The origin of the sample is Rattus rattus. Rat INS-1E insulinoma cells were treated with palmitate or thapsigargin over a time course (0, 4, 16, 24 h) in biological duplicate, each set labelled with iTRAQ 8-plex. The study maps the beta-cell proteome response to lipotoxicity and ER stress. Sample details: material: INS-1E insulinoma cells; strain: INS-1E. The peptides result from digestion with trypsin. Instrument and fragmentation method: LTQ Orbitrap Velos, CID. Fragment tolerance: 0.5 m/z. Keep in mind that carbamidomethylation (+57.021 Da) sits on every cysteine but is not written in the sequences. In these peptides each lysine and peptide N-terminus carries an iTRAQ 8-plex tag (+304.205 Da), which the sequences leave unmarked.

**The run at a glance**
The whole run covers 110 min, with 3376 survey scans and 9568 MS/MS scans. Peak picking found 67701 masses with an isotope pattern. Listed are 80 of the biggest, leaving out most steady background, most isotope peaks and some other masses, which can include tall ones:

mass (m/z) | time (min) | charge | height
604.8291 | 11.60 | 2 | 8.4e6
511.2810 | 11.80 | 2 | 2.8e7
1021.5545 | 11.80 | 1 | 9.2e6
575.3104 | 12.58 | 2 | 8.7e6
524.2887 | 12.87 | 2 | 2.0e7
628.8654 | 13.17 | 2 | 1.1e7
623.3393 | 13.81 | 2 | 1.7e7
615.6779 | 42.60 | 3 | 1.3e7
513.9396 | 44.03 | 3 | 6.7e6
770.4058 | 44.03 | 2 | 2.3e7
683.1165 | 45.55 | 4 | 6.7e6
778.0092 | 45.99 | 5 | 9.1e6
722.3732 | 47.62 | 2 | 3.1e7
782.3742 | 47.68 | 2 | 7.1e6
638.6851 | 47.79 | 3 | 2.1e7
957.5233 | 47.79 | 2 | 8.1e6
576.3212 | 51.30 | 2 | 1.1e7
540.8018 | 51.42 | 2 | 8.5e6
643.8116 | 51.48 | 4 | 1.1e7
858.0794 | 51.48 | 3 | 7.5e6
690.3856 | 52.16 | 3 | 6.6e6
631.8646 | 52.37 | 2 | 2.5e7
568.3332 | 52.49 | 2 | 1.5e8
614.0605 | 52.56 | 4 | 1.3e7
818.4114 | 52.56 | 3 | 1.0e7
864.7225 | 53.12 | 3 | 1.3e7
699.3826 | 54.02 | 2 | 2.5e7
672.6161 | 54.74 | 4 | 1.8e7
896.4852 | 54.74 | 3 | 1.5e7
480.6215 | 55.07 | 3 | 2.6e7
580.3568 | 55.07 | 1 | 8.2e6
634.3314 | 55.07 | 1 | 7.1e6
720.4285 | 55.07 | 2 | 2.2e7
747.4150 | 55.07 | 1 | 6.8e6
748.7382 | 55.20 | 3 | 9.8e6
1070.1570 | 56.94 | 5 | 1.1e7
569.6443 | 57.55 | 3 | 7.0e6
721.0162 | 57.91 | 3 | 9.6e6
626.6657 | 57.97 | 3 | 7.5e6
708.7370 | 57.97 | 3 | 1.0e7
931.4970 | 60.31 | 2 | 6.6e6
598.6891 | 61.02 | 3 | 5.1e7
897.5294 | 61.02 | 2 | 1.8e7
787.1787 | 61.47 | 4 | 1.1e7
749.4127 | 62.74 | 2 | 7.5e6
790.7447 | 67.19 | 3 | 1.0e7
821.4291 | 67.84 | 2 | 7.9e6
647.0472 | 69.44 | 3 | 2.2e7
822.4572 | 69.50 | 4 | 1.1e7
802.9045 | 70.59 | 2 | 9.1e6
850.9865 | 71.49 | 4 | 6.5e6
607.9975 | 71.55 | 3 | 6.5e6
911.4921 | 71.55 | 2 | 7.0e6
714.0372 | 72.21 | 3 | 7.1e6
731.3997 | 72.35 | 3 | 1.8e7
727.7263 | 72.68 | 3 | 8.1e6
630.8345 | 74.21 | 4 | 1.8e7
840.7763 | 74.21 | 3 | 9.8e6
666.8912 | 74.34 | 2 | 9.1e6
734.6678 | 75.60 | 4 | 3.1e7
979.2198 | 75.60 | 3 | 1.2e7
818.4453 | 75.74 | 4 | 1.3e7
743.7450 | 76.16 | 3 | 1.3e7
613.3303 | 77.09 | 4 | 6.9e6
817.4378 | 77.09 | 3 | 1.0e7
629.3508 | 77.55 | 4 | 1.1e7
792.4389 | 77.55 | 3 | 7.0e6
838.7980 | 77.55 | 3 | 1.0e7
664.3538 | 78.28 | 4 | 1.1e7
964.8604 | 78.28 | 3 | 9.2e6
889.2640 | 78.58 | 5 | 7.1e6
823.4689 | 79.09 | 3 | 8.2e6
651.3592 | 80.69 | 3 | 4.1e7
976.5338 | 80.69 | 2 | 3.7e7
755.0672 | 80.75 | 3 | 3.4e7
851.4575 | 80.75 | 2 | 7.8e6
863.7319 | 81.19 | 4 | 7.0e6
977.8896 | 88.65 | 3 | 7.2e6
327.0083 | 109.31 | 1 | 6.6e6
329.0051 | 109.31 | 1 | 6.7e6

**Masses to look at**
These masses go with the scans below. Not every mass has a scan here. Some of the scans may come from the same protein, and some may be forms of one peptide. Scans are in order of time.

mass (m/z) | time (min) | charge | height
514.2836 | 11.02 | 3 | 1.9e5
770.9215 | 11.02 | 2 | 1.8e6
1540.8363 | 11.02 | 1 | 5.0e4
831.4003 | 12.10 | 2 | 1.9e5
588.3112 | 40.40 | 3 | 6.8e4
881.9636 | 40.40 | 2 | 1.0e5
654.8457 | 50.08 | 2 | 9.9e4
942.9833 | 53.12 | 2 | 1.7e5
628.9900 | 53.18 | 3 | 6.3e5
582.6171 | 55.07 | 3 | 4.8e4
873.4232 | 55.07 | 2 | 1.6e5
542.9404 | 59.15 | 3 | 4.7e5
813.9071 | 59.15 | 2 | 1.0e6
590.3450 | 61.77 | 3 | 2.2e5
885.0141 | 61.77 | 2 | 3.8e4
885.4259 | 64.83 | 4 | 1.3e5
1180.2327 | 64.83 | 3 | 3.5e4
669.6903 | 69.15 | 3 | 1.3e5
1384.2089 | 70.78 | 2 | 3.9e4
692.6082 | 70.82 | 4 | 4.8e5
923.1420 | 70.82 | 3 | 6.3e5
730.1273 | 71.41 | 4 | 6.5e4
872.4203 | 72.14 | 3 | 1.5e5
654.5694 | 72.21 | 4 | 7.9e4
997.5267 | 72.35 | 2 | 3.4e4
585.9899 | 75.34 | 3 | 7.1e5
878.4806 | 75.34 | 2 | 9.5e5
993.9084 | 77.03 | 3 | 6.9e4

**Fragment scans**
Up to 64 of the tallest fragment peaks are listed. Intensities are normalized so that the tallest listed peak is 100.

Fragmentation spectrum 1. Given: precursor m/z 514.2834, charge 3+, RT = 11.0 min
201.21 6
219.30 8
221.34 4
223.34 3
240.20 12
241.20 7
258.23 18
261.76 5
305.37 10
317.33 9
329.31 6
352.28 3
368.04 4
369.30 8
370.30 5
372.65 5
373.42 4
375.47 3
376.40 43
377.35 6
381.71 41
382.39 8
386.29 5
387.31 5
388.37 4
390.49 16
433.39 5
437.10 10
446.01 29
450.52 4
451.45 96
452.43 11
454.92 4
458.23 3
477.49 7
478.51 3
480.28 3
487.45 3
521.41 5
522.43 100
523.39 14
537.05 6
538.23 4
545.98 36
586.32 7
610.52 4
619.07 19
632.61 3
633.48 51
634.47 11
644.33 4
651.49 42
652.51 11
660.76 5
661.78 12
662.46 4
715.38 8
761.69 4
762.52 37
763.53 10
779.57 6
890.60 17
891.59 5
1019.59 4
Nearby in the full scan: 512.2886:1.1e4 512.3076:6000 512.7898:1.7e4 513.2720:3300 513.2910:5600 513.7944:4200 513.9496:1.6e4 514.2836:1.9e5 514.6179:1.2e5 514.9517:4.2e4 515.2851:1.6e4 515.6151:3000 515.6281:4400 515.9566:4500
Candidate: AEQEQEAK
How sure: 0.99
Not ruled out: none in contention
Peak annotations: 451.45 y1+, 522.43 y2+, 261.76 y2++, 651.49 y3+, 779.57 y4+, 390.49 y4++, 454.92 y5++, 376.40 b1+, 633.48 b3+, 762.52 b4+, 381.71 b4++, 890.60 b5+, 1019.59 b6+, 545.98 b7++, 433.39 y1-H2O+, 487.45 b2-H2O+, 437.10 b5-H2O++, 477.49 a2+, 317.33 b3++ or y3-H2O++, 446.01 b5++ or y5-H2O++, 377.35 b1+ isotope, 452.43 y1+ isotope, 523.39 y2+ isotope, 652.51 y3+ isotope, 763.53 b4+ isotope

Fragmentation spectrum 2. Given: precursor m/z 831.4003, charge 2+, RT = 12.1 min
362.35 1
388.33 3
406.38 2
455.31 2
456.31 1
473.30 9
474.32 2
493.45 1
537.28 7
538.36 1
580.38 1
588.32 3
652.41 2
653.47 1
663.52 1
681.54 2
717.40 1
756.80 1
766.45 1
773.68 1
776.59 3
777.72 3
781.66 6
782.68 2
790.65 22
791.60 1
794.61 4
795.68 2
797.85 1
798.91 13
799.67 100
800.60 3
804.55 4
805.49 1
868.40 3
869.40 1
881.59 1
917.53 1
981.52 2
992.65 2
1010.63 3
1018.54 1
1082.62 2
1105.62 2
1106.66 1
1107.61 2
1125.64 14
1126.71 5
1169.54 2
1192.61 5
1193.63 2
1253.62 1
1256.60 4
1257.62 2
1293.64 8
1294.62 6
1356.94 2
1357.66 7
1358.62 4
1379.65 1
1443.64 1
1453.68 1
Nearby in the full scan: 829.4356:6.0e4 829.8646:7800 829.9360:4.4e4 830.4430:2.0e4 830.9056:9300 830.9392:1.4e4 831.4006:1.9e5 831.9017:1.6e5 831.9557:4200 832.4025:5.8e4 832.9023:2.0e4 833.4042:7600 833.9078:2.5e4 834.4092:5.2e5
Candidate: TSSTLSEDQM[Oxidation]SR
How sure: 0.99
Not ruled out: none in contention
Peak annotations: 537.28 y4+, 652.41 y5+, 868.40 y7+, 1169.54 y10+, 1256.60 y11+, 794.61 b5+, 881.59 b6+, 1010.63 b7+, 1125.64 b8+, 776.59 b5-H2O+, 1107.61 b8-H2O+, 538.36 y4+ isotope, 795.68 b5+ isotope, 869.40 y7+ isotope, 1126.71 b8+ isotope, 1257.62 y11+ isotope

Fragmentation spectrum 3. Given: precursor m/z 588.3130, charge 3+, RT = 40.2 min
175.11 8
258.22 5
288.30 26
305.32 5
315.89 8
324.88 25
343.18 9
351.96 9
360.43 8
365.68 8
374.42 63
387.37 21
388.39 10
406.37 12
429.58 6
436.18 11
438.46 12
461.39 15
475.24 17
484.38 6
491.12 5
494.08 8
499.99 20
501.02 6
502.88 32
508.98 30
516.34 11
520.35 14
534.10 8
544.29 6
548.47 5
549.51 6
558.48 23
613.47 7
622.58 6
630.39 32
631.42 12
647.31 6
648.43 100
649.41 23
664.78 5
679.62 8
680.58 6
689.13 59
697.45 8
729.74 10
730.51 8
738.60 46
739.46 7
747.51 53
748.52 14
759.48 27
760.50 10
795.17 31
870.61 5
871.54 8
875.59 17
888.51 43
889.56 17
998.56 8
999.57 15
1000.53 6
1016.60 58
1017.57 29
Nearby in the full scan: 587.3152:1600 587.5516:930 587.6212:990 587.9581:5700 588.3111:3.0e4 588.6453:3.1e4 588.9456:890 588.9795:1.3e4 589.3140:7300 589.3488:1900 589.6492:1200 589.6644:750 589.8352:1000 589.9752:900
Candidate: TNQVQEENEVLR
How sure: 0.99
Not ruled out: none in contention
Peak annotations: 175.11 y1+, 288.30 y2+, 387.37 y3+, 516.34 y4+, 630.39 y5+, 315.89 y5++, 759.48 y6+, 888.51 y7+, 1016.60 y8+, 508.98 y8++, 622.58 y10++, 679.62 y11++, 406.37 b1+, 520.35 b2+, 648.43 b3+, 324.88 b3++, 747.51 b4+, 374.42 b4++, 875.59 b5+, 438.46 b5++, 502.88 b6++, 689.13 b9++, 738.60 b10++, 795.17 b11++, 871.54 y7-NH3+, 998.56 y8-H2O+, 999.57 y8-NH3+, 499.99 y8-H2O++, 549.51 y9-H2O++, 558.48 y9++ or b7-H2O++, 649.41 b3+ isotope, 748.52 b4+ isotope, 760.50 y6+ isotope, 889.56 y7+ isotope, 1000.53 y8-NH3+ isotope, 1017.57 y8+ isotope

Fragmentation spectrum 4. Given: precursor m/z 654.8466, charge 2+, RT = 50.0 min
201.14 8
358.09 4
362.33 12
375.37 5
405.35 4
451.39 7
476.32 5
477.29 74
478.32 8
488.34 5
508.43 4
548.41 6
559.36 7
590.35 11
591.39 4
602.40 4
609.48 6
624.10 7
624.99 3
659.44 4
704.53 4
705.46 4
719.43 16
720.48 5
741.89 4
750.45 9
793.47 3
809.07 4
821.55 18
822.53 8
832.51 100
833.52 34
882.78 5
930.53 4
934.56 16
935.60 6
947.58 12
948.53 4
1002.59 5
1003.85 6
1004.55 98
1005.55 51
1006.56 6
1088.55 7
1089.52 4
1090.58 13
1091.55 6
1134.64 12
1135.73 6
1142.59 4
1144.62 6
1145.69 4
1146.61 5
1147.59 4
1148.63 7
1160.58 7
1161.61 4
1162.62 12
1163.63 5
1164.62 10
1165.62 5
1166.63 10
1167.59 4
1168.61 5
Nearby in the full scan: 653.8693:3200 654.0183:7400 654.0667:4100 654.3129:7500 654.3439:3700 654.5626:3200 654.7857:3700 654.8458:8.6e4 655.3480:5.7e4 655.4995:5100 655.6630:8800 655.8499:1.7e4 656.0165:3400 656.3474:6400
Candidate: GDLCALAER
How sure: 0.99
Not ruled out: none in contention
Peak annotations: 375.37 y3+, 488.34 y4+, 559.36 y5+, 719.43 y6+, 832.51 y7+, 947.58 y8+, 362.33 b1+, 477.29 b2+, 590.35 b3+, 750.45 b4+, 821.55 b5+, 934.56 b6+, 1134.64 b8+, 930.53 y8-NH3+, 793.47 a5+, 478.32 b2+ isotope, 591.39 b3+ isotope, 720.48 y6+ isotope, 822.53 b5+ isotope, 833.52 y7+ isotope, 935.60 b6+ isotope, 948.53 y8+ isotope, 1135.73 b8+ isotope

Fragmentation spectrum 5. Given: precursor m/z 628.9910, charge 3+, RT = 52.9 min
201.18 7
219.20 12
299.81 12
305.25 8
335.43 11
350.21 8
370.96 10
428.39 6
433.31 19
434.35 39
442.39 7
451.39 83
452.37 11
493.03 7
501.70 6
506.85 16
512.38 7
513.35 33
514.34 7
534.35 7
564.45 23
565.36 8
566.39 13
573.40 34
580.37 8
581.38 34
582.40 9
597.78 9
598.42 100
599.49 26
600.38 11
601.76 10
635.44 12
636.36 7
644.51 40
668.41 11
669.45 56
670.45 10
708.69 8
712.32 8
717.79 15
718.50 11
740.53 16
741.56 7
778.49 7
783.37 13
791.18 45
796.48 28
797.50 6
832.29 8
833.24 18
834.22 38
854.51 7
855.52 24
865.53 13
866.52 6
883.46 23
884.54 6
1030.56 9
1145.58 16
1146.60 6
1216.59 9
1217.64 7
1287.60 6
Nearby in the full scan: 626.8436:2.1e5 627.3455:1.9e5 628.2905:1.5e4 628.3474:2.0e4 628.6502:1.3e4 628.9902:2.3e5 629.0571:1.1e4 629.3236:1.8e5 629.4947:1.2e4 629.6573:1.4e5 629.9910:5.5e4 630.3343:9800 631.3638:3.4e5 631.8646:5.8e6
Candidate: EFSQSFDAAM[Oxidation]K
How sure: 0.99
Not ruled out: none in contention
Peak annotations: 451.39 y1+, 598.42 y2+, 299.81 y2++, 669.45 y3+, 335.43 y3++, 740.53 y4+, 370.96 y4++, 855.52 y5+, 428.39 y5++, 501.70 y6++, 434.35 b1+, 581.38 b2+, 668.41 b3+, 796.48 b4+, 883.46 b5+, 442.39 b5++, 1030.56 b6+, 1145.58 b7+, 573.40 b7++, 1216.59 b8+, 1287.60 b9+, 644.51 b9++, 580.37 y2-H2O+, 493.03 y6-H2O++, 778.49 b4-H2O+, 865.53 b5-H2O+, 506.85 b6-H2O++, 564.45 b7-H2O++, 635.44 b9-H2O++, 433.31 b5-H2O++ or y1-H2O+, 452.37 y1+ isotope, 582.40 b2+ isotope, 599.49 y2+ isotope, 670.45 y3+ isotope, 741.56 y4+ isotope, 797.50 b4+ isotope, 884.54 b5+ isotope, 1146.60 b7+ isotope

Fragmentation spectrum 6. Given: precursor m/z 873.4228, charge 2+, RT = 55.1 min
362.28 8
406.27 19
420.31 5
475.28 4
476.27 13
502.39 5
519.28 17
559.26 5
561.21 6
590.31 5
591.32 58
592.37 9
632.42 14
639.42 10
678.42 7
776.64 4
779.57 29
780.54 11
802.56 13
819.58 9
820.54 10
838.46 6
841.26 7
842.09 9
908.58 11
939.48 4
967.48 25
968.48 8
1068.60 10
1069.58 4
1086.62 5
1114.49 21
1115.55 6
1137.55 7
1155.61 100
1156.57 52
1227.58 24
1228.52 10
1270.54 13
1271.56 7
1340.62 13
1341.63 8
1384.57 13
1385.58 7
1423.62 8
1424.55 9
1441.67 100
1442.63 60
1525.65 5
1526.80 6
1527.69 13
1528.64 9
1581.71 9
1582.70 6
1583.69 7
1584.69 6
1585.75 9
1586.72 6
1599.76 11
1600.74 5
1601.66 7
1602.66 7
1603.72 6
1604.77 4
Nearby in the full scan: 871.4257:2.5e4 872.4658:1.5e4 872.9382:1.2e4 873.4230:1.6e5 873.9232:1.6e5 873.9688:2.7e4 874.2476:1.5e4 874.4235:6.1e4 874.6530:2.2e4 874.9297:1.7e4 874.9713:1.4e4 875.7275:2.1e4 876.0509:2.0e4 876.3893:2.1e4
Candidate: GNDSCEFLLSSGR
How sure: 0.99
Not ruled out: none in contention
Peak annotations: 406.27 y4+, 519.28 y5+, 632.42 y6+, 779.57 y7+, 908.58 y8+, 1068.60 y9+, 1155.61 y10+, 1270.54 y11+, 1384.57 y12+, 362.28 b1+, 476.27 b2+, 591.32 b3+, 678.42 b4+, 838.46 b5+, 967.48 b6+, 1114.49 b7+, 1227.58 b8+, 1340.62 b9+, 502.39 y5-NH3+, 1137.55 y10-H2O+, 939.48 a6+, 592.37 b3+ isotope, 780.54 y7+ isotope, 968.48 b6+ isotope, 1069.58 y9+ isotope, 1115.55 b7+ isotope, 1156.57 y10+ isotope, 1228.52 b8+ isotope, 1271.56 y11+ isotope, 1341.63 b9+ isotope, 1385.58 y12+ isotope

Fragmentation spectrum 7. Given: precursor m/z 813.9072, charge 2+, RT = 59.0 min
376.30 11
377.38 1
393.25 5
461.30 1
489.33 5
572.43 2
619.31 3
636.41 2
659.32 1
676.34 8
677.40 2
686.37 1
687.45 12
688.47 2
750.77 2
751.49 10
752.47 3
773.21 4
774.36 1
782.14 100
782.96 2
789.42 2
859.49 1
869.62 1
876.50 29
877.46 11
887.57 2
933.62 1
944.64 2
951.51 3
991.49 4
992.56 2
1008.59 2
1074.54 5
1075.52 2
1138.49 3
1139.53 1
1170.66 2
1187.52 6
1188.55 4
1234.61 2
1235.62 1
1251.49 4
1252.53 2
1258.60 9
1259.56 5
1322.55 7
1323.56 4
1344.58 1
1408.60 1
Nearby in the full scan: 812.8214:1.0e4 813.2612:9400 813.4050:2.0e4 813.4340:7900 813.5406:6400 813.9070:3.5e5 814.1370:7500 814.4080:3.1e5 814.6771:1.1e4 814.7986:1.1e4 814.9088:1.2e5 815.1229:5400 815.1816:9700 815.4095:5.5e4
Candidate: ALM[Oxidation]DSLGPEW[Dioxidation]R
How sure: 0.90
Not ruled out: none in contention
Peak annotations: 393.25 y2+, 619.31 y4+, 676.34 y5+, 876.50 y7+, 991.49 y8+, 1138.49 y9+, 1251.49 y10+, 376.30 b1+, 489.33 b2+, 636.41 b3+, 751.49 b4+, 951.51 b6+, 1008.59 b7+, 377.38 b1+ isotope, 677.40 y5+ isotope, 752.47 b4+ isotope, 877.46 y7+ isotope, 992.56 y8+ isotope, 1139.53 y9+ isotope, 1252.53 y10+ isotope

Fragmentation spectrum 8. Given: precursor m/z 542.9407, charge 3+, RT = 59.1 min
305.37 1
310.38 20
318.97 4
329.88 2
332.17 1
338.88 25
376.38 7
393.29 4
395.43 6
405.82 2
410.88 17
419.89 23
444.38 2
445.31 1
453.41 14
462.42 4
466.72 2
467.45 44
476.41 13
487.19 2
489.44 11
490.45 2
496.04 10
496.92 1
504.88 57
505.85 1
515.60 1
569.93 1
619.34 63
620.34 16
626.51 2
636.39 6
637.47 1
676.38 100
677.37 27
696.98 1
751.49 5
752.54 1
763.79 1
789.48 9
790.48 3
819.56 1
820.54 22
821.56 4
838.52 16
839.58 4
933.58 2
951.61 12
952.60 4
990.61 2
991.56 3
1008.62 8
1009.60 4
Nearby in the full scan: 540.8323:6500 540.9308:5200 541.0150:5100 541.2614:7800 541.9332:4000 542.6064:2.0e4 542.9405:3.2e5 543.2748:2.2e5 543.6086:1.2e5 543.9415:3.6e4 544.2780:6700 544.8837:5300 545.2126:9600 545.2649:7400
Same neutral mass as scan 7, in a different charge state and at about the same time. Shared peaks include that scan's b3+, b4+, b6+, b7+, y2+, y4+, y5+ and y8+.
Candidate: ALM[Oxidation]DSLGPEW[Dioxidation]R
How sure: 0.85
Not ruled out: something unlisted 0.15
Peak annotations: 393.29 y2+, 619.34 y4+, 310.38 y4++, 676.38 y5+, 338.88 y5++, 789.48 y6+, 395.43 y6++, 991.56 y8+, 376.38 b1+, 489.44 b2+, 636.39 b3+, 751.49 b4+, 838.52 b5+, 419.89 b5++, 951.61 b6+, 476.41 b6++, 1008.62 b7+, 504.88 b7++, 820.54 b5-H2O+, 410.88 b5-H2O++, 933.58 b6-H2O+, 467.45 b6-H2O++, 990.61 b7-H2O+, 496.04 b7-H2O++ or y8++, 490.45 b2+ isotope, 620.34 y4+ isotope, 637.47 b3+ isotope, 677.37 y5+ isotope, 752.54 b4+ isotope, 790.48 y6+ isotope, 821.56 b5-H2O+ isotope, 839.58 b5+ isotope, 952.60 b6+ isotope, 1009.60 b7+ isotope

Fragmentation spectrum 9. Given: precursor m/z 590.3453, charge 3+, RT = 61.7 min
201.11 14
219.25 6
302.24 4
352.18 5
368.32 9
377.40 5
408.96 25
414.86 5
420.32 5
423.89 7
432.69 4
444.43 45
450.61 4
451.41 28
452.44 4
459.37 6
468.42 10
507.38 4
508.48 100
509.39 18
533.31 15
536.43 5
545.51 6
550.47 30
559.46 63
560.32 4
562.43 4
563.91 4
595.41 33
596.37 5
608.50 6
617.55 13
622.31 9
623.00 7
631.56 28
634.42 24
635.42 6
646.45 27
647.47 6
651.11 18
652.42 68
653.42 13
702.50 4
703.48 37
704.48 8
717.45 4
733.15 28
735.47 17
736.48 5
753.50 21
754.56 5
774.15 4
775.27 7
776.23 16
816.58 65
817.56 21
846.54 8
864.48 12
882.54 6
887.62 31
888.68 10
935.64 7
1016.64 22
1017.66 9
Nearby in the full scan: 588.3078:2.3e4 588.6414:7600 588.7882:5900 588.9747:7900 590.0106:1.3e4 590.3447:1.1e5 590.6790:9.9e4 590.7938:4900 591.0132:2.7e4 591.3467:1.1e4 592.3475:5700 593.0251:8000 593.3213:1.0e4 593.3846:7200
Candidate: DIIGLAETGSGK
How sure: 0.99
Not ruled out: none in contention
Peak annotations: 451.41 y1+, 508.48 y2+, 595.41 y3+, 652.42 y4+, 753.50 y5+, 377.40 y5++, 882.54 y6+, 562.43 y9++, 420.32 b1+, 533.31 b2+, 646.45 b3+, 703.48 b4+, 816.58 b5+, 408.96 b5++, 887.62 b6+, 444.43 b6++, 1016.64 b7+, 559.46 b8++, 631.56 b10++, 634.42 y4-H2O+, 735.47 y5-H2O+, 864.48 y6-H2O+, 468.42 y7-H2O++, 550.47 b8-H2O++, 622.31 b10-H2O++, 651.11 b11-H2O++, 452.44 y1+ isotope, 509.39 y2+ isotope, 596.37 y3+ isotope, 647.47 b3+ isotope, 653.42 y4+ isotope, 704.48 b4+ isotope, 754.56 y5+ isotope, 817.56 b5+ isotope, 888.68 b6+ isotope, 1017.66 b7+ isotope

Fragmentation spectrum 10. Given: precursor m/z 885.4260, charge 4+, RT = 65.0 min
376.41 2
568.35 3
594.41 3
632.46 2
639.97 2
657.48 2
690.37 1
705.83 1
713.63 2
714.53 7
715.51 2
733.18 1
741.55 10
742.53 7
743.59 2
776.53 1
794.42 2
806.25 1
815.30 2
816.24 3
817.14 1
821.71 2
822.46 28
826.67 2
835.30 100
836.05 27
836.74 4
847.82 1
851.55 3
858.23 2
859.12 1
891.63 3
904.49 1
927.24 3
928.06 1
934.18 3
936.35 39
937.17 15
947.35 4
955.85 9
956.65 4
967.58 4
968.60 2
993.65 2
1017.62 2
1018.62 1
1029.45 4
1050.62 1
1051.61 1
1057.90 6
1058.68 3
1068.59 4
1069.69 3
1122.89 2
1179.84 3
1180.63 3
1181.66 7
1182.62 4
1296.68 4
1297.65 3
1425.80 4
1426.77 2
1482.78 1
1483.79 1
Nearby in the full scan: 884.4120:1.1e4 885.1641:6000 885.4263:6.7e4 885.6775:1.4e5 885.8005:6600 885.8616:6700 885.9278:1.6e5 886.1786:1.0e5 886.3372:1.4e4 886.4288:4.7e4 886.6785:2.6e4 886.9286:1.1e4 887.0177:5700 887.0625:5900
Candidate: AAM[Oxidation]FPETLDEGM[Oxidation]QIPSTQFDAAHPTNVQR
How sure: 0.99
Not ruled out: none in contention
Peak annotations: 714.53 y6+, 851.55 y7+, 835.30 y15++, 891.63 y16++, 955.85 y17++, 1179.84 y21++, 376.41 b1+, 594.41 b3+, 741.55 b4+, 967.58 b6+, 1068.59 b7+, 1181.66 b8+, 1296.68 b9+, 1425.80 b10+, 936.35 b14++, 715.51 y6+ isotope, 968.60 b6+ isotope, 1182.62 b8+ isotope, 1297.65 b9+ isotope, 1426.77 b10+ isotope

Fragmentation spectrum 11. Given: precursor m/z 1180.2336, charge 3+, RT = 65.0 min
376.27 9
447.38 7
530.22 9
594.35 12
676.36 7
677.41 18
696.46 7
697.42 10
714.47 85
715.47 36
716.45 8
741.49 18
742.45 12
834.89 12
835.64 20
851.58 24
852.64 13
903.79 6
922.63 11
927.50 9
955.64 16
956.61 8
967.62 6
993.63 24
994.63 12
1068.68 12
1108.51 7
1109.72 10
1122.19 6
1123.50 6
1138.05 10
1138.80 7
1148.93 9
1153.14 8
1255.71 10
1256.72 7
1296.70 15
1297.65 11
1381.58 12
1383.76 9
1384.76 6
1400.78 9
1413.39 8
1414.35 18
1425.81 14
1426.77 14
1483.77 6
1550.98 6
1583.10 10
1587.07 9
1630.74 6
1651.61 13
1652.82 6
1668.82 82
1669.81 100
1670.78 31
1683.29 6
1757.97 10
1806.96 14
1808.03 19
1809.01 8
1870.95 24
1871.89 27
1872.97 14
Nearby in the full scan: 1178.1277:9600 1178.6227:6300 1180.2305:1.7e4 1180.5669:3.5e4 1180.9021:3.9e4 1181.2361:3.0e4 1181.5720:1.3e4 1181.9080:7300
The same neutral mass as scan 10, at another charge and at about the same time. The peaks in common include scan 10's b6+, b7+, b9+, b10+, y6+, y7+, y15++ and y17++.
Candidate: AAM[Oxidation]FPETLDEGM[Oxidation]QIPSTQFDAAHPTNVQR
How sure: 0.99
Not ruled out: none in contention
Peak annotations: 714.47 y6+, 851.58 y7+, 922.63 y8+, 993.63 y9+, 1108.51 y10+, 1255.71 y11+, 1383.76 y12+, 1668.82 y15+, 834.89 y15++, 955.64 y17++, 1122.19 y20++, 376.27 b1+, 447.38 b2+, 594.35 b3+, 741.49 b4+, 967.62 b6+, 1068.68 b7+, 1296.70 b9+, 1425.81 b10+, 1757.97 b13+, 1870.95 b14+, 1413.39 b23++, 696.46 y6-H2O+, 697.42 y6-NH3+, 715.47 y6+ isotope, 852.64 y7+ isotope, 994.63 y9+ isotope, 1256.72 y11+ isotope, 1297.65 b9+ isotope, 1384.76 y12+ isotope, 1426.77 b10+ isotope, 1669.81 y15+ isotope, 1871.89 b14+ isotope

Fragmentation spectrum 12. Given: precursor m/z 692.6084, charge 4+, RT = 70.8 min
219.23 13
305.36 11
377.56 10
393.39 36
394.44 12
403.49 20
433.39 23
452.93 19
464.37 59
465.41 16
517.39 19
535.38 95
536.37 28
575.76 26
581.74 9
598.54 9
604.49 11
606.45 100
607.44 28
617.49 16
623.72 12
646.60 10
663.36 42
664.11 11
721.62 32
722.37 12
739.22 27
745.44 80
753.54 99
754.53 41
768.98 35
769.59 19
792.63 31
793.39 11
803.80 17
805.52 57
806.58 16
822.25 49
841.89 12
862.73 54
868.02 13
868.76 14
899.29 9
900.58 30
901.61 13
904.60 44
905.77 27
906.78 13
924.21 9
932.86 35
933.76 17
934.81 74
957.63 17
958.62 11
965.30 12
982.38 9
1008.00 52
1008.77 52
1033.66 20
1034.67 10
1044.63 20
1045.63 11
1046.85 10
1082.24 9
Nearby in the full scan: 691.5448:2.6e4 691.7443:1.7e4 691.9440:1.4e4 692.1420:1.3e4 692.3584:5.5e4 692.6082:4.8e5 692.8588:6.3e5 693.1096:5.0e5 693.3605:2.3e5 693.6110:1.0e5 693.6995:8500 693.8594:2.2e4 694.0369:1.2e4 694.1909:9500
Candidate: QDQEVEEEKSGFFAAAFAR
How sure: 0.99
Not ruled out: none in contention
Peak annotations: 393.39 y3+, 464.37 y4+, 535.38 y5+, 606.45 y6+, 753.54 y7+, 377.56 y7++, 900.58 y8+, 957.63 y9+, 1044.63 y10+, 739.22 y11++, 803.80 y12++, 868.02 y13++, 932.86 y14++, 982.38 y15++, 433.39 b1+, 805.52 b4+, 904.60 b5+, 1033.66 b6+, 862.73 b9++, 934.81 b11++, 1008.00 b12++, 517.39 y5-H2O+ or b6++, 394.44 y3+ isotope, 465.41 y4+ isotope, 536.37 y5+ isotope, 607.44 y6+ isotope, 754.53 y7+ isotope, 806.58 b4+ isotope, 901.61 y8+ isotope, 905.77 b5+ isotope, 958.62 y9+ isotope, 1034.67 b6+ isotope, 1045.63 y10+ isotope

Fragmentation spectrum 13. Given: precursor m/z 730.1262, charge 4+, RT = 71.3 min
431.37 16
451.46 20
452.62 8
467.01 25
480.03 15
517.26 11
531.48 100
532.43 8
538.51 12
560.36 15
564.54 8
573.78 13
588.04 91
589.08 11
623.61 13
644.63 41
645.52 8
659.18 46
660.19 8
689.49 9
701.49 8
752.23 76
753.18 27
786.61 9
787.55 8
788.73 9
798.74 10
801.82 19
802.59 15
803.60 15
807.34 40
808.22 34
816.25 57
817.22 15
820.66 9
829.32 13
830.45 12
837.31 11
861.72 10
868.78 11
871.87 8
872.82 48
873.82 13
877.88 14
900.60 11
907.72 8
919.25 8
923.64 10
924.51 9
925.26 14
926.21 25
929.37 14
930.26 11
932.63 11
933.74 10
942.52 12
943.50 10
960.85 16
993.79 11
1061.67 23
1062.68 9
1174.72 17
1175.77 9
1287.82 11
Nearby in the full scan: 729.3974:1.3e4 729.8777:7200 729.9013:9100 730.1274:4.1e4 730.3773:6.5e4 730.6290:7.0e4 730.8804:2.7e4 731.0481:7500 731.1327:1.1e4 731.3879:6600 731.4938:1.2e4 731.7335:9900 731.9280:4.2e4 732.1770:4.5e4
Candidate: ERAAAEELLQGEASAERLEEAANR
How sure: 0.99
Not ruled out: none in contention
Peak annotations: 431.37 y4+, 560.36 y5+, 689.49 y6+, 480.03 y8++, 623.61 y11++, 659.18 y12++, 752.23 y14++, 816.25 y15++, 872.82 y16++, 929.37 y17++, 993.79 y18++, 932.63 b6+, 467.01 b6++, 1061.67 b7+, 531.48 b7++, 1174.72 b8+, 588.04 b8++, 1287.82 b9+, 644.63 b9++, 801.82 b12++, 837.31 b13++, 1062.68 b7+ isotope, 1175.77 b8+ isotope

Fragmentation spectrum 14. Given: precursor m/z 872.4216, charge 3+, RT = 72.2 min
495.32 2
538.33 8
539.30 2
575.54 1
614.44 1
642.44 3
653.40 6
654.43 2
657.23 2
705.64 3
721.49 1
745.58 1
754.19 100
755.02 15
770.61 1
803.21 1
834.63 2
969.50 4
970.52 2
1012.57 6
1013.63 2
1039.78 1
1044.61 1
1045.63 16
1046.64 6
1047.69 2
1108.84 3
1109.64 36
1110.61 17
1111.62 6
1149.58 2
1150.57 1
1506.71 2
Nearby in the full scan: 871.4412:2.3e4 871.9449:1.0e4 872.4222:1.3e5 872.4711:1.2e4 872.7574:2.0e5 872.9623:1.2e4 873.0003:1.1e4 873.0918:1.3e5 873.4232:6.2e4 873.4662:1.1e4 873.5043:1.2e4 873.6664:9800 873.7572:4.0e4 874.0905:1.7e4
Candidate: GM[Oxidation]VLLCDPPYHFPDDLSYR
How sure: 0.99
Not ruled out: none in contention
Peak annotations: 538.33 y4+, 653.40 y5+, 1012.57 y8+, 1149.58 y9+, 705.64 y11++, 754.19 y12++, 721.49 b4+, 1109.64 b7+, 539.30 y4+ isotope, 654.43 y5+ isotope, 1013.63 y8+ isotope, 1110.61 b7+ isotope, 1150.57 y9+ isotope

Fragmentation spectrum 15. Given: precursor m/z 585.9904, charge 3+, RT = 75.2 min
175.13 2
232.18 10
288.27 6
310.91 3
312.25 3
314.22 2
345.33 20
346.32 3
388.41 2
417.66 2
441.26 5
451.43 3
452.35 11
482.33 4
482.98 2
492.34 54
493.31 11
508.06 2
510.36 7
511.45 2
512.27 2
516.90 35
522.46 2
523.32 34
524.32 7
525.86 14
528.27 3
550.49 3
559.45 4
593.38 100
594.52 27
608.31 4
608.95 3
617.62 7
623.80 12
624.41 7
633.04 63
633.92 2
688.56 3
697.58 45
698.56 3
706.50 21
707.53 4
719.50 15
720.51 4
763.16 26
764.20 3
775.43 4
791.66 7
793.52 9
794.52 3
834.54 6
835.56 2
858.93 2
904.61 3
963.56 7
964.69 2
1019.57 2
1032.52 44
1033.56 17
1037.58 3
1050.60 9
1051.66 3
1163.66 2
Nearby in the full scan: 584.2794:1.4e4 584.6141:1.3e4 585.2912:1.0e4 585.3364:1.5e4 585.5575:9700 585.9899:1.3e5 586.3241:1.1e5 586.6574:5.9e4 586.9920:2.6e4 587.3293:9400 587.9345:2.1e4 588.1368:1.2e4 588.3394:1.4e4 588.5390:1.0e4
Candidate: FAPVDESITFIGR
How sure: 0.99
Not ruled out: none in contention
Peak annotations: 175.13 y1+, 232.18 y2+, 345.33 y3+, 492.34 y4+, 593.38 y5+, 706.50 y6+, 793.52 y7+, 1037.58 y9+, 617.62 y11++, 452.35 b1+, 523.32 b2+, 719.50 b4+, 834.54 b5+, 963.56 b6+, 482.33 b6++, 1050.60 b7+, 525.86 b7++, 1163.66 b8+, 633.04 b9++, 763.16 b11++, 791.66 b12++, 1019.57 y9-H2O+, 510.36 y9-H2O++, 516.90 b7-H2O++, 623.80 b9-H2O++, 697.58 b10-H2O++, 493.31 y4+ isotope, 524.32 b2+ isotope, 594.52 y5+ isotope, 707.53 y6+ isotope, 720.51 b4+ isotope, 794.52 y7+ isotope, 835.56 b5+ isotope, 964.69 b6+ isotope, 1051.66 b7+ isotope

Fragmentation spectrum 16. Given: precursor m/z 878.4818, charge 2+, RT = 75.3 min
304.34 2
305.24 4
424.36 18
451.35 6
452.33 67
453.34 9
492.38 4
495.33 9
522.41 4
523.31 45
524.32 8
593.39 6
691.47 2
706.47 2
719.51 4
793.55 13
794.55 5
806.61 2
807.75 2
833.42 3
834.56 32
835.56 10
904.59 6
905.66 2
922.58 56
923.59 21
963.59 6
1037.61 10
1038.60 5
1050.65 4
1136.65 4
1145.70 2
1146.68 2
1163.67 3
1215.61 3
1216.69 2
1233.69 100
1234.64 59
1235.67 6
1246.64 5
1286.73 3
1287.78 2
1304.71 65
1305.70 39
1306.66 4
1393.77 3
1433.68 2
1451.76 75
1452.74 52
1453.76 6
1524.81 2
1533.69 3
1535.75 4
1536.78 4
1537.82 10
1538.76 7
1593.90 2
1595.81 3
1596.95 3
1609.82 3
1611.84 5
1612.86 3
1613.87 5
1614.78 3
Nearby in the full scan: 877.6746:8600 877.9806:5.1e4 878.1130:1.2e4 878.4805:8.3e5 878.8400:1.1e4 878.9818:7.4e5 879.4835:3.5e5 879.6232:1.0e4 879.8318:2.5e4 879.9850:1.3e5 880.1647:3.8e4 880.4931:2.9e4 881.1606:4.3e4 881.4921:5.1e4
Same neutral mass as scan 15, at another charge and at about the same time. Recurring here: scan 15's b6+, b7+, b8+, y4+, y5+, y6+, y7+ and y9+.
Candidate: FAPVDESITFIGR
How sure: 0.99
Not ruled out: none in contention
Peak annotations: 492.38 y4+, 593.39 y5+, 706.47 y6+, 793.55 y7+, 922.58 y8+, 1037.61 y9+, 1136.65 y10+, 1233.69 y11+, 1304.71 y12+, 452.33 b1+, 523.31 b2+, 719.51 b4+, 834.56 b5+, 963.59 b6+, 1050.65 b7+, 1163.67 b8+, 1524.81 b11+, 904.59 y8-H2O+, 1215.61 y11-H2O+, 1286.73 y12-H2O+, 1145.70 b8-H2O+, 1146.68 b8-NH3+, 1246.64 b9-H2O+, 1393.77 b10-H2O+, 424.36 a1+, 495.33 a2+, 691.47 a4+, 806.61 a5+, 453.34 b1+ isotope, 524.32 b2+ isotope, 794.55 y7+ isotope, 835.56 b5+ isotope, 905.66 y8-H2O+ isotope, 923.59 y8+ isotope, 1038.60 y9+ isotope, 1234.64 y11+ isotope, 1305.70 y12+ isotope

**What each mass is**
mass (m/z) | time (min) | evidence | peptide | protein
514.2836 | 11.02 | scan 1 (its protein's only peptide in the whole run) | AEQEQEAK | Ranbp3 (rests on one peptide)
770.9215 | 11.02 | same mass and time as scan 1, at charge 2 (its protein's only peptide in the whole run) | AEQEQEAK | Ranbp3 (rests on one peptide)
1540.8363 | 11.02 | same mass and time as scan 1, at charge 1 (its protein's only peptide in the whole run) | AEQEQEAK | Ranbp3 (rests on one peptide)
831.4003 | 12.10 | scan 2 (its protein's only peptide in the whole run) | TSSTLSEDQM[Oxidation]SR | Pik3c3 (rests on one peptide)
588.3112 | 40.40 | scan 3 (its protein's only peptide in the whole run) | TNQVQEENEVLR | Wdr91 (rests on one peptide)
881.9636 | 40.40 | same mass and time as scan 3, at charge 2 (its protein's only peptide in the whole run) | TNQVQEENEVLR | Wdr91 (rests on one peptide)
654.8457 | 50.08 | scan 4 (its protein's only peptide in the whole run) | GDLCALAER | Bloc1s3 (rests on one peptide)
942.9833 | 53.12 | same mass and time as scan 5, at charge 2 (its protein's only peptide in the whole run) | EFSQSFDAAM[Oxidation]K | Uchl5 (rests on one peptide)
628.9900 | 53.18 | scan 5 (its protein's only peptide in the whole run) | EFSQSFDAAM[Oxidation]K | Uchl5 (rests on one peptide)
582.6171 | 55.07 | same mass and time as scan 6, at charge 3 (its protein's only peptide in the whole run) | GNDSCEFLLSSGR | Casd1 (rests on one peptide)
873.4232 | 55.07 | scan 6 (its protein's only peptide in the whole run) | GNDSCEFLLSSGR | Casd1 (rests on one peptide)
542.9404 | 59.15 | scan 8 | ALM[Oxidation]DSLGPEW[Dioxidation]R | Tomm34
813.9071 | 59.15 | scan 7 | ALM[Oxidation]DSLGPEW[Dioxidation]R | Tomm34
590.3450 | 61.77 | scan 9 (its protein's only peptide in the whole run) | DIIGLAETGSGK | Ddx47 (rests on one peptide)
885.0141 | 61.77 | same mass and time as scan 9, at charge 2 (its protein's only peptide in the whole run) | DIIGLAETGSGK | Ddx47 (rests on one peptide)
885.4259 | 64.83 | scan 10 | AAM[Oxidation]FPETLDEGM[Oxidation]QIPSTQFDAAHPTNVQR | Ctnnb1
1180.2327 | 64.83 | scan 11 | AAM[Oxidation]FPETLDEGM[Oxidation]QIPSTQFDAAHPTNVQR | Ctnnb1
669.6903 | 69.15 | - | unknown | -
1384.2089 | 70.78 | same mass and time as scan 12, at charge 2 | QDQEVEEEKSGFFAAAFAR | Tbcc
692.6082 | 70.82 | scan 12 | QDQEVEEEKSGFFAAAFAR | Tbcc
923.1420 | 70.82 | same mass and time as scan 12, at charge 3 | QDQEVEEEKSGFFAAAFAR | Tbcc
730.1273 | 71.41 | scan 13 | ERAAAEELLQGEASAERLEEAANR | Tbcc
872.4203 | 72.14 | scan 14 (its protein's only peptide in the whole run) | GM[Oxidation]VLLCDPPYHFPDDLSYR | Cntn1 (rests on one peptide)
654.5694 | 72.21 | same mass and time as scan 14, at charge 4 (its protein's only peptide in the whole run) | GM[Oxidation]VLLCDPPYHFPDDLSYR | Cntn1 (rests on one peptide)
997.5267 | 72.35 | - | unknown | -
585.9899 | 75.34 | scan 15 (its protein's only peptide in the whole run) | FAPVDESITFIGR | Washc5 (rests on one peptide)
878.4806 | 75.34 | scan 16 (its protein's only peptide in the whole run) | FAPVDESITFIGR | Washc5 (rests on one peptide)
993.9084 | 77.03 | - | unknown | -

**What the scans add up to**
- Scans 12 and 13: 2 peptides of Tubulin-specific chaperone C (Tbcc, M0R7S2, Rattus norvegicus). These scans cover residues 47-89 of its 340 residues.